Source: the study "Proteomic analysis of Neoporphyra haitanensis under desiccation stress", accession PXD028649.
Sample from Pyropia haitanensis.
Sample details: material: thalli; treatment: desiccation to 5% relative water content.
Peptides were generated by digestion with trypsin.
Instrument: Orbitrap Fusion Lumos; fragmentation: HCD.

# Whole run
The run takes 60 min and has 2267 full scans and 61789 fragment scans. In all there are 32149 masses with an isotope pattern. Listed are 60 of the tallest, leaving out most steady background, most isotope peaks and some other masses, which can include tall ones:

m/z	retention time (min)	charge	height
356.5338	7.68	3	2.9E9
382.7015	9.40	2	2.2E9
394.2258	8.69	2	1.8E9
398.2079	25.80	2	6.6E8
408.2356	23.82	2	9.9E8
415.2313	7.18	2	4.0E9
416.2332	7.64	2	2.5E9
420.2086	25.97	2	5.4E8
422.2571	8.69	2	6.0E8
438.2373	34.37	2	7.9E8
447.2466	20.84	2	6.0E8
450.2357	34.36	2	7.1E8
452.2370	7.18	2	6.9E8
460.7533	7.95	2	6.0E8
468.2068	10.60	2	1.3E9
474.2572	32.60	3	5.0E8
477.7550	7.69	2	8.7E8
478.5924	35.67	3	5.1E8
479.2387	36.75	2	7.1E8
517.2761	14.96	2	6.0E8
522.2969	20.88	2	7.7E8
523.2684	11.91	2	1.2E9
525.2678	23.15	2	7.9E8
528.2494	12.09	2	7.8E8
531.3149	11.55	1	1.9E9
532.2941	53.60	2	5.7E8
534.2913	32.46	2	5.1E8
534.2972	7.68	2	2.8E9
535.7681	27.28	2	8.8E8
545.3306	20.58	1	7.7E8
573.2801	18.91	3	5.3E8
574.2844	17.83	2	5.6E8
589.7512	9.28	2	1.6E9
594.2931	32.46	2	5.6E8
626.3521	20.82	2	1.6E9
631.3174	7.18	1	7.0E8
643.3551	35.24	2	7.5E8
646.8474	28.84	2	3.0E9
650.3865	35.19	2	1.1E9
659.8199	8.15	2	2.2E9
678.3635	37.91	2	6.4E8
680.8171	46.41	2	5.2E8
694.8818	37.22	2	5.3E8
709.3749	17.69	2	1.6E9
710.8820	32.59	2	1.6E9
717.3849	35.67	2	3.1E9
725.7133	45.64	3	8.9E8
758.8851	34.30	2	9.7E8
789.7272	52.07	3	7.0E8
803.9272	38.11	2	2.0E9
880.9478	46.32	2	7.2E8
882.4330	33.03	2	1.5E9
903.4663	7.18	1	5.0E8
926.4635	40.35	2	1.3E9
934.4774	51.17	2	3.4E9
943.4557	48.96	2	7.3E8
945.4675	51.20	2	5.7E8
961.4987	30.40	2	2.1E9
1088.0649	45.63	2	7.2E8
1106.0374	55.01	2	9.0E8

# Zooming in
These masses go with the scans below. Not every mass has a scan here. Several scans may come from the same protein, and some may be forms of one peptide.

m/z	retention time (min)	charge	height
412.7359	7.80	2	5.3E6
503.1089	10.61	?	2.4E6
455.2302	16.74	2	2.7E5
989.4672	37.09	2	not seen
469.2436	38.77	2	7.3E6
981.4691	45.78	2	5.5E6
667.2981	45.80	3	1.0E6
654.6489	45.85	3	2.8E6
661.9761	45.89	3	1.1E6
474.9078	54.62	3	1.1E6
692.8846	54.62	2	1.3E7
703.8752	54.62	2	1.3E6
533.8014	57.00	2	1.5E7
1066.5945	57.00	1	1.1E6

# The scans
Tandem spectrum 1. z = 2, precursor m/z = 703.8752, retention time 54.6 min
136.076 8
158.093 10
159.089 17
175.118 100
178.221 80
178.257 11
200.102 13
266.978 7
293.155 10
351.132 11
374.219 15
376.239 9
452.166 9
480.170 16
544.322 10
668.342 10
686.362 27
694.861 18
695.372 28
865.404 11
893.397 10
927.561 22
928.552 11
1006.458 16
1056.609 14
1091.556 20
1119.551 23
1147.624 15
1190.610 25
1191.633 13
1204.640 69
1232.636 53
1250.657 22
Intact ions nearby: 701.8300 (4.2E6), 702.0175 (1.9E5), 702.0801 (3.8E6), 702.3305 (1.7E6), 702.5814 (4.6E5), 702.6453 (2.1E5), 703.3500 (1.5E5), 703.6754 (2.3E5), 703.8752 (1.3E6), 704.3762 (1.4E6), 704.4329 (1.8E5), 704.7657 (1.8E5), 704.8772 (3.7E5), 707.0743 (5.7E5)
Proposed peptide: AQEEWNILILR plus a sodium ion in place of a proton (+21.982 Da), site not determined 90%
Source protein: Uncharacterized protein (I4F81_002140, A0ACC3BNJ6, Pyropia yezoensis)
Fragment annotation: y1 at 175.12, y7 at 927.56, y8 at 1056.61, y10(2+) at 668.34, b2 at 200.10, b3 at 351.13, b4 at 480.17, b8 at 1006.46, b9 at 1119.55, b10 at 1232.64, y1-17 at 158.09, y9-17 at 1190.61, p-18(2+) at 694.86, p-17(2+) at 695.37, imm W at 159.09

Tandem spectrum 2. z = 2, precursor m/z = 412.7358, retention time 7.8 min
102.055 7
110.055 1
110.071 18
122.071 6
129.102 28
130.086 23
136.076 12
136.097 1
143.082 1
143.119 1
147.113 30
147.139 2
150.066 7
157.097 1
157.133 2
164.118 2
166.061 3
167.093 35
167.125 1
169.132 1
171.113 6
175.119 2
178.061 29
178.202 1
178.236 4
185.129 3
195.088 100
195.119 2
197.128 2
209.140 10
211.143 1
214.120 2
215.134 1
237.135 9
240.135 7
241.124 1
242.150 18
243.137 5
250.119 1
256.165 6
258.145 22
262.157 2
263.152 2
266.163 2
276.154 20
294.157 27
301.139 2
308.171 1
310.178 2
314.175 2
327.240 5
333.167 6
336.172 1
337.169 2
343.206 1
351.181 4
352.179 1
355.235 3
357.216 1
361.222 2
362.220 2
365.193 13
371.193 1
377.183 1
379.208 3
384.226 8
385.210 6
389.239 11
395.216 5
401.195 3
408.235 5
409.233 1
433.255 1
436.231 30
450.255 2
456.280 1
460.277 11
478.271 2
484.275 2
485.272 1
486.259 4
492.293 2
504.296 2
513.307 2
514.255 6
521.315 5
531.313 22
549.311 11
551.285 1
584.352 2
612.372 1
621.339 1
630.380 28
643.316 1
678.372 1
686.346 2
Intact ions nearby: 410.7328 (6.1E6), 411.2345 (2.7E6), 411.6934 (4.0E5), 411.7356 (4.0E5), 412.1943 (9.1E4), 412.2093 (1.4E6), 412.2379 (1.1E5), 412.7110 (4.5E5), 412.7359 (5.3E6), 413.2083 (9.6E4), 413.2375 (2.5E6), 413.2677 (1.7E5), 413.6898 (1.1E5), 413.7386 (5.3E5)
Proposed peptide: GHVAALEK 99%
Source protein: Uncharacterized protein (I4F81_002140, A0ACC3BNJ6, Pyropia yezoensis)
Fragment annotation: y1 at 147.11, y2 at 276.15, y3 at 389.24, y4 at 460.28, y5 at 531.31, y5(2+) at 266.16, y6 at 630.38, y7(2+) at 384.23, b2 at 195.09, b3 at 294.16, b4 at 365.19, b5 at 436.23, b6 at 549.31, y1-18 at 129.10, y1-17 at 130.09, y2-18 at 258.15, y5-18 at 513.31, y6-18 at 612.37, a2 at 167.09, a5 at 408.24, internal AA at 143.08, internal VA-28 at 143.12, internal AL-28 at 157.13, internal VA at 171.11, internal AL at 185.13, internal HV-28 at 209.14, internal HV at 237.14, internal VAA at 242.15, internal AAL at 256.17, internal HVA at 308.17, internal VAAL at 355.24, internal HVAA at 379.21, internal AALE at 385.21, imm E at 102.06, imm H at 110.07

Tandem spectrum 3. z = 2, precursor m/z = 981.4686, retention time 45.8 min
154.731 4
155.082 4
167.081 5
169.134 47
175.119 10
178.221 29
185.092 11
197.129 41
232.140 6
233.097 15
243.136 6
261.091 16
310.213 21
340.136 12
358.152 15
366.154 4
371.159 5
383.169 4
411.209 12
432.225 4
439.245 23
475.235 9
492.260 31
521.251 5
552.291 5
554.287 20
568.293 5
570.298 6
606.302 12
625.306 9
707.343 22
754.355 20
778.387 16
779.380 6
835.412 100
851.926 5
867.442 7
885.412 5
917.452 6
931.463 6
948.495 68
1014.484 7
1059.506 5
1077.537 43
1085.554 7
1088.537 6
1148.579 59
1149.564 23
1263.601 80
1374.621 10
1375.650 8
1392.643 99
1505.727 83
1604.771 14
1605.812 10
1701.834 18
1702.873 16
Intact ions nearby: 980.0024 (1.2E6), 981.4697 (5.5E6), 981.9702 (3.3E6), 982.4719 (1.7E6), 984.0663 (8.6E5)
Proposed peptide: EMPVLEDAEIGATNPYGR 99%
Source protein: Uncharacterized protein (I4F81_002140, A0ACC3BNJ6, Pyropia yezoensis)
Fragment annotation: y1 at 175.12, y2 at 232.14, y4 at 492.26, y5 at 606.30, y6 at 707.34, y7 at 778.39, y8 at 835.41, y9 at 948.50, y10 at 1077.54, y11 at 1148.58, y12 at 1263.60, y13 at 1392.64, y14 at 1505.73, y15 at 1604.77, y16 at 1701.83, b2 at 261.09, b5 at 570.30, b8 at 885.41, y4-17 at 475.24, y9-17 at 931.46, y13-18 at 1374.62, b3-18 at 340.14, b5-18 at 552.29, a2 at 233.10, internal PV-28 at 169.13, internal PV at 197.13, internal LE at 243.14, internal PVL at 310.21, internal PVLED at 554.29

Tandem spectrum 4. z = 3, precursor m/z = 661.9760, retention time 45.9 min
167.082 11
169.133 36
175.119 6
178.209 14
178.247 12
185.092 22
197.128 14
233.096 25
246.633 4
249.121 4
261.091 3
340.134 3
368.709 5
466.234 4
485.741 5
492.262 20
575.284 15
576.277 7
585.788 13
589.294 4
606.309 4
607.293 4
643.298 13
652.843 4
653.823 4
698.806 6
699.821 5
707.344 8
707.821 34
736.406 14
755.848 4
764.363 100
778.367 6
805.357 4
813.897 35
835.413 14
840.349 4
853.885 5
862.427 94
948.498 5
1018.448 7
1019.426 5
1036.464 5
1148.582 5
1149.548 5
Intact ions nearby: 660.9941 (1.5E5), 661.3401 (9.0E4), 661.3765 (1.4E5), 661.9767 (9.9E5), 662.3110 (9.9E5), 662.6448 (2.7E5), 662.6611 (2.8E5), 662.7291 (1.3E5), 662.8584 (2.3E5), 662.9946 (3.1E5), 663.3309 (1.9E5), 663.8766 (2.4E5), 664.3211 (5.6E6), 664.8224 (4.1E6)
Compared with scan 3, the neutral mass is about 21.98 Da heavier. The peaks in common include that scan's b2, y1, y4, y5, y6, y8 and y9.
Proposed peptide: EMPVLEDAEIGATNPYGR with a sodium ion in place of a proton (+21.982 Da); the site is not settled 90%
Source protein: Uncharacterized protein (I4F81_002140, A0ACC3BNJ6, Pyropia yezoensis)
Fragment annotation: y1 at 175.12, y4 at 492.26, y4(2+) at 246.63, y5 at 606.31, y6 at 707.34, y8 at 835.41, y9 at 948.50, y11(2+) at 585.79, y12(2+) at 643.30, y13(2+) at 707.82, y14(2+) at 764.36, y15(2+) at 813.90, y16(2+) at 862.43, y16(3+) at 575.28, b2 at 261.09, y9-17(2+) at 466.23, y13-18(2+) at 698.81, y14-17(2+) at 755.85, b3-18 at 340.13, a2 at 233.10

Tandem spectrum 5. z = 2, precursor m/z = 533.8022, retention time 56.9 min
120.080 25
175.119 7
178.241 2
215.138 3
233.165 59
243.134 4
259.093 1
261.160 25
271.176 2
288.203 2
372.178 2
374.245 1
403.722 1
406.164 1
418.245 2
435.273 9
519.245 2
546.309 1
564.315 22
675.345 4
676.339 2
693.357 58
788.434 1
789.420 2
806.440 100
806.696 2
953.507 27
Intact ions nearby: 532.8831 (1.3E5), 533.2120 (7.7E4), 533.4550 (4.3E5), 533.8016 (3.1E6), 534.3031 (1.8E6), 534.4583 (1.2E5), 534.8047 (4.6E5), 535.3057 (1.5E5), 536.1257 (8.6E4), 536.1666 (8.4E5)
Proposed peptide: LFIEEFLR 99%
Source protein: Uncharacterized protein (I4F81_002140, A0ACC3BNJ6, Pyropia yezoensis)
Fragment annotation: y1 at 175.12, y2 at 288.20, y3 at 435.27, y4 at 564.32, y5 at 693.36, y6 at 806.44, y6(2+) at 403.72, y7 at 953.51, b2 at 261.16, b3 at 374.25, y2-17 at 271.18, y3-17 at 418.25, y4-18 at 546.31, y5-18 at 675.35, y6-18 at 788.43, y6-17 at 789.42, a2 at 233.17, internal IE-28 at 215.14, internal IE at 243.13, internal EE at 259.09, internal IEE at 372.18, internal EEF at 406.16, internal FIEE at 519.25, imm F at 120.08

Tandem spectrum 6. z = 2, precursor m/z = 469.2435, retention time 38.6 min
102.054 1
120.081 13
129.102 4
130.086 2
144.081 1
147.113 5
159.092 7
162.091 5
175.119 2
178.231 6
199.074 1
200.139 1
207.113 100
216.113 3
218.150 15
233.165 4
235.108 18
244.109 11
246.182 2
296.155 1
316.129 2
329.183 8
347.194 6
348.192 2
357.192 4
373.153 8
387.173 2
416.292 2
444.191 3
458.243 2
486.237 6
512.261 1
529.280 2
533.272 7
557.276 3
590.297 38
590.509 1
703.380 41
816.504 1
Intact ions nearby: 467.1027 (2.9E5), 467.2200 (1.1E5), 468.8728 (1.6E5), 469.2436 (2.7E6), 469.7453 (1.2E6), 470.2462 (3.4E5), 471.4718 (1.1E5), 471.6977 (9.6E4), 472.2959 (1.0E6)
Proposed peptide: SFLGWEAK 99%
Source protein: Uncharacterized protein (I4F81_002140, A0ACC3BNJ6, Pyropia yezoensis)
Fragment annotation: y1 at 147.11, y2 at 218.15, y3 at 347.19, y4 at 533.27, y5 at 590.30, y6 at 703.38, b2 at 235.11, b3 at 348.19, y1-18 at 129.10, y1-17 at 130.09, y2-18 at 200.14, y3-18 at 329.18, a2 at 207.11, internal GW-28 at 216.11, internal GW at 244.11, internal WE at 316.13, internal LGW at 357.19, internal GWE at 373.15, internal GWEA at 444.19, internal LGWE at 486.24, imm E at 102.05, imm F at 120.08, imm W at 159.09

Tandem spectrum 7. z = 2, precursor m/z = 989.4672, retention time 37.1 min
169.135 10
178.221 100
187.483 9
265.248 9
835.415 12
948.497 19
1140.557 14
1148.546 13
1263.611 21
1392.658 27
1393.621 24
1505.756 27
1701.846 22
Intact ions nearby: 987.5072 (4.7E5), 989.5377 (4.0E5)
Compared with scan 3, this peptide measures about 16.00 Da heavier. The peaks in common include scan 3's y8, y9, y12, y13, y14 and y16.
Proposed peptide: EM(+15.99)PVLEDAEIGATNPYGR 90%
Source protein: Uncharacterized protein (I4F81_002140, A0ACC3BNJ6, Pyropia yezoensis)
Fragment annotation: y8 at 835.42, y9 at 948.50, y12 at 1263.61, y13 at 1392.66, y14 at 1505.76, y16 at 1701.85

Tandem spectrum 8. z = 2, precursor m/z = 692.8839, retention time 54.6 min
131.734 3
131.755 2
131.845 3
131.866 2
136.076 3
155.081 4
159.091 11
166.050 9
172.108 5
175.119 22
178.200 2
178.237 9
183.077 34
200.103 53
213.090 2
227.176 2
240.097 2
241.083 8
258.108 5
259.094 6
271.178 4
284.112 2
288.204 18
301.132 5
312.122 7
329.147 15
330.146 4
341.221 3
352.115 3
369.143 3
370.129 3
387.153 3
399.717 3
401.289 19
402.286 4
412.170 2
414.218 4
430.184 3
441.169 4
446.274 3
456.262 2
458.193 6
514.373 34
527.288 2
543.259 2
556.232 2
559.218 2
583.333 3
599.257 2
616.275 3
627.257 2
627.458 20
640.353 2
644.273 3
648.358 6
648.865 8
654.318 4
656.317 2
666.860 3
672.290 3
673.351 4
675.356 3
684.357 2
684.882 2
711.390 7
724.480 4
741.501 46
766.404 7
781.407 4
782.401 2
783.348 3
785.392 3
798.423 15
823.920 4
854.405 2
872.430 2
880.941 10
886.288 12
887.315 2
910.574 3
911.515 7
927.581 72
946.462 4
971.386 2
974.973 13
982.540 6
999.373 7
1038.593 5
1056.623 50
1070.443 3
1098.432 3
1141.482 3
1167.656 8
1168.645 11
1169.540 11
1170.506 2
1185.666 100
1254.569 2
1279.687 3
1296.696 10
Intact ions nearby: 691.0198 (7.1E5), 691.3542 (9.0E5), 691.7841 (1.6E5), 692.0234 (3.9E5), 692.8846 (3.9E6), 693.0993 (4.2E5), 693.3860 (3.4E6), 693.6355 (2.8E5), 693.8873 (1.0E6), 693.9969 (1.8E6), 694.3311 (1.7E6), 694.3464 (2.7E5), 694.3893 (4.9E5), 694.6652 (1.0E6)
Against scan 1, the neutral mass is about 21.98 Da lighter. The peaks in common include that scan's b2, y1, y7 and y8. Moved by the same mass: that scan's b3 to 329.15, b4 to 458.19.
Proposed peptide: AQEEWNILILR 99%
Source protein: Uncharacterized protein (I4F81_002140, A0ACC3BNJ6, Pyropia yezoensis)
Fragment annotation: y1 at 175.12, y2 at 288.20, y3 at 401.29, y4 at 514.37, y5 at 627.46, y6 at 741.50, y7 at 927.58, y8 at 1056.62, y9 at 1185.67, b2 at 200.10, b3 at 329.15, b4 at 458.19, b5 at 644.27, y2-17 at 271.18, y6-17 at 724.48, y9-18 at 1167.66, y9-17 at 1168.65, y10-17 at 1296.70, y10-18(2+) at 648.36, b2-17 at 183.08, b3-17 at 312.12, a2 at 172.11, a5 at 616.28, internal IL at 227.18, internal QE-18 at 240.10, internal EE-18 at 241.08, internal QE at 258.11, internal EE at 259.09, internal WN at 301.13, internal NIL at 341.22, internal QEE-18 at 369.14, internal QEE at 387.15, internal WNI at 414.22, internal EWNI at 543.26, internal EEWN at 559.22, imm W at 159.09, y10-18(2+) M+1 at 648.87

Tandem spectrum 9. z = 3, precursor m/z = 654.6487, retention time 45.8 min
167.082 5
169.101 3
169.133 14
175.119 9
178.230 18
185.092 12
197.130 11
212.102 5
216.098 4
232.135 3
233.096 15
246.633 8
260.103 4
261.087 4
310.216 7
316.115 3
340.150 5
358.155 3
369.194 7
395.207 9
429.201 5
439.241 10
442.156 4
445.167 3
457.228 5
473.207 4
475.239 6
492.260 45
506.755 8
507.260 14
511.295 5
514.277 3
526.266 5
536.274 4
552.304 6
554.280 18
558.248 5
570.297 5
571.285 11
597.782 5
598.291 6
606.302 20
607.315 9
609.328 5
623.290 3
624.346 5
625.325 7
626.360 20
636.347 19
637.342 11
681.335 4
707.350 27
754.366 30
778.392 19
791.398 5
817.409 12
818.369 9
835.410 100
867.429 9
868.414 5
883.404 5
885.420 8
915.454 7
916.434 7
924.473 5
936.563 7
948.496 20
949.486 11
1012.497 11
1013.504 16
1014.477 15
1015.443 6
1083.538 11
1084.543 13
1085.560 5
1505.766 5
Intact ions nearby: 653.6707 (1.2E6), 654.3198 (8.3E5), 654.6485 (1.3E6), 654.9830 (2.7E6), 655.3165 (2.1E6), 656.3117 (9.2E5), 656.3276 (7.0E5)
The same neutral mass as scan 3, at another charge and at about the same time. Recurring here: that scan's b5, y1, y4, y5, y6, y7, y8 and y9.
Proposed peptide: EMPVLEDAEIGATNPYGR 99%
Source protein: Uncharacterized protein (I4F81_002140, A0ACC3BNJ6, Pyropia yezoensis)
Fragment annotation: y1 at 175.12, y3 at 395.21, y4 at 492.26, y4(2+) at 246.63, y5 at 606.30, y6 at 707.35, y7 at 778.39, y8 at 835.41, y9 at 948.50, b5 at 570.30, y4-17 at 475.24, y8-18 at 817.41, b6-18 at 681.34, a2 at 233.10, internal PVL at 310.22, internal EDA at 316.12, internal LEDA at 429.20, internal PVLEDA at 625.33

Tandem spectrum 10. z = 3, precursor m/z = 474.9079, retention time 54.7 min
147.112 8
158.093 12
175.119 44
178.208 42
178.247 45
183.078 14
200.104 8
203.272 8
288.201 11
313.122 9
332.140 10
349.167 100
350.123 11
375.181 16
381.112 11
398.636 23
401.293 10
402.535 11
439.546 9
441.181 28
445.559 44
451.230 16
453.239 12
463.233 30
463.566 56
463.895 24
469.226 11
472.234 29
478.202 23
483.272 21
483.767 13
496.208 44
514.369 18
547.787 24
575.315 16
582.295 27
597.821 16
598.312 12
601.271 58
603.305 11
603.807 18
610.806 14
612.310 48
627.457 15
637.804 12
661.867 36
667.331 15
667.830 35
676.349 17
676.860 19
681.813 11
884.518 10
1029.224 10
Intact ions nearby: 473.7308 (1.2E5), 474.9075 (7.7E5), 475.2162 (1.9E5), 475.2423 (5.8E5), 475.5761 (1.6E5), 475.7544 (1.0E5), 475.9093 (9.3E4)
Against scan 8, the neutral mass is about 37.95 Da heavier. Recurring here: that scan's b2, y1, y2, y3, y4 and y5.
Proposed peptide: AQEEWNILILR with a calcium ion in place of two protons (+37.947 Da) (unlocalised) 90%
Source protein: Uncharacterized protein (I4F81_002140, A0ACC3BNJ6, Pyropia yezoensis)
Fragment annotation: y1 at 175.12, y2 at 288.20, y3 at 401.29, y4 at 514.37, y5 at 627.46, y8(2+) at 547.79, y9(2+) at 612.31, y10(2+) at 676.35, y10(3+) at 451.23, b2 at 200.10, y1-17 at 158.09, y9-18(2+) at 603.31, y9-17(2+) at 603.81, y10-18(2+) at 667.33, y10-17(2+) at 667.83, b2-17 at 183.08, p-17(3+) at 469.23

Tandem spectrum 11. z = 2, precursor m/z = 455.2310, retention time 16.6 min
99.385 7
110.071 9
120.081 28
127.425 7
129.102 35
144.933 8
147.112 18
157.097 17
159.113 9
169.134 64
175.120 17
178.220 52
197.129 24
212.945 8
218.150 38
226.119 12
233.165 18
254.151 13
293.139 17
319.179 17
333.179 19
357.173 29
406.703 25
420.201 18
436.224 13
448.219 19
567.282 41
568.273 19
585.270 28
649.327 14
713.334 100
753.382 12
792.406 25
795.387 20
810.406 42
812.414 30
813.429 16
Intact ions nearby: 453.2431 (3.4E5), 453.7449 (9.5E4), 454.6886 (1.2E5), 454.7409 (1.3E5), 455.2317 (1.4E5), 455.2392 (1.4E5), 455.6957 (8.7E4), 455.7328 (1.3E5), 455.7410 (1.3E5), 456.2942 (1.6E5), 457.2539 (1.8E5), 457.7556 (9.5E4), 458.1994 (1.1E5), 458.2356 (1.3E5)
Proposed peptide: PVGAHESGR 99%
Source protein: Uncharacterized protein (I4F81_002140, A0ACC3BNJ6, Pyropia yezoensis)
Fragment annotation: y1 at 175.12, y4 at 448.22, y5 at 585.27, y5(2+) at 293.14, y7 at 713.33, y7(2+) at 357.17, y8 at 812.41, y8(2+) at 406.70, b2 at 197.13, b3 at 254.15, y8-17 at 795.39, a2 at 169.13, internal VG-28 at 129.10, internal VG at 157.10, imm H at 110.07

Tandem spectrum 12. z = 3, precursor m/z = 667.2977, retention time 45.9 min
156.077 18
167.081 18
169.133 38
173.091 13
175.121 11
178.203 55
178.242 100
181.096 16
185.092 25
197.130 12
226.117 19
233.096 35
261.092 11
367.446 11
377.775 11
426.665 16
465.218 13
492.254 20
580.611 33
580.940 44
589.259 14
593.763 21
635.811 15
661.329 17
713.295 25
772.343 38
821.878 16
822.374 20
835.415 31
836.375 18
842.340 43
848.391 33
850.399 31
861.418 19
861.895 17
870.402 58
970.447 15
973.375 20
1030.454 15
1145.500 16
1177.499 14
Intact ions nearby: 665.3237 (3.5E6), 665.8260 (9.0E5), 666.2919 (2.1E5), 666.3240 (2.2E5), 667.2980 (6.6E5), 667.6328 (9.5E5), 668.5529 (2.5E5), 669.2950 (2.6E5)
Proposed peptide: EMPVLEDAEIGATNPYGR, carrying a calcium ion in place of two protons (+37.947 Da) at an undetermined site 40%
Source protein: Uncharacterized protein (I4F81_002140, A0ACC3BNJ6, Pyropia yezoensis), if the peptide is right
Fragment annotation: y1 at 175.12, y4 at 492.25, y8 at 835.42, y11(2+) at 593.76, y14(2+) at 772.34, y15(2+) at 821.88, y16(2+) at 870.40, b2 at 261.09, y16-17(2+) at 861.90, a2 at 233.10, y15(2+) M+1 at 822.37

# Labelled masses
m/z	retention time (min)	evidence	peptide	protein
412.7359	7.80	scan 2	GHVAALEK	Uncharacterized protein (A0ACC3BNJ6)
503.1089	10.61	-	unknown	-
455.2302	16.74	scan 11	PVGAHESGR	Uncharacterized protein (A0ACC3BNJ6)
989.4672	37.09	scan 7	EM(+15.99)PVLEDAEIGATNPYGR	Uncharacterized protein (A0ACC3BNJ6)
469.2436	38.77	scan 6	SFLGWEAK	Uncharacterized protein (A0ACC3BNJ6)
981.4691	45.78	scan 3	EMPVLEDAEIGATNPYGR	Uncharacterized protein (A0ACC3BNJ6)
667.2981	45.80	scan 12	EMPVLEDAEIGATNPYGR plus a calcium ion in place of two protons (+37.947 Da), site not determined (only a guess)	Uncharacterized protein (A0ACC3BNJ6), if the peptide is right
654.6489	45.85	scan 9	EMPVLEDAEIGATNPYGR	Uncharacterized protein (A0ACC3BNJ6)
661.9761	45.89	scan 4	EMPVLEDAEIGATNPYGR with a sodium ion in place of a proton (+21.982 Da) (unlocalised)	Uncharacterized protein (A0ACC3BNJ6)
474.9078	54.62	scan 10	AQEEWNILILR plus a calcium ion in place of two protons (+37.947 Da), site not determined	Uncharacterized protein (A0ACC3BNJ6)
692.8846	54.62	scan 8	AQEEWNILILR	Uncharacterized protein (A0ACC3BNJ6)
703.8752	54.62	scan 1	AQEEWNILILR with a sodium ion in place of a proton (+21.982 Da) (unlocalised)	Uncharacterized protein (A0ACC3BNJ6)
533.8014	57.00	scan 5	LFIEEFLR	Uncharacterized protein (A0ACC3BNJ6)
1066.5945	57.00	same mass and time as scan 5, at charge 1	LFIEEFLR	Uncharacterized protein (A0ACC3BNJ6)

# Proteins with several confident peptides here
- Scans 1, 2, 3, 4, 5, 6, 7, 8, 9, 10 and 11: 6 peptides of Uncharacterized protein (I4F81_002140, A0ACC3BNJ6, Pyropia yezoensis). These scans cover residues 140-157, 160-167, 172-182, 186-194, 248-255 and 315-322 of its 346 residues. Scan 12 may belong here too.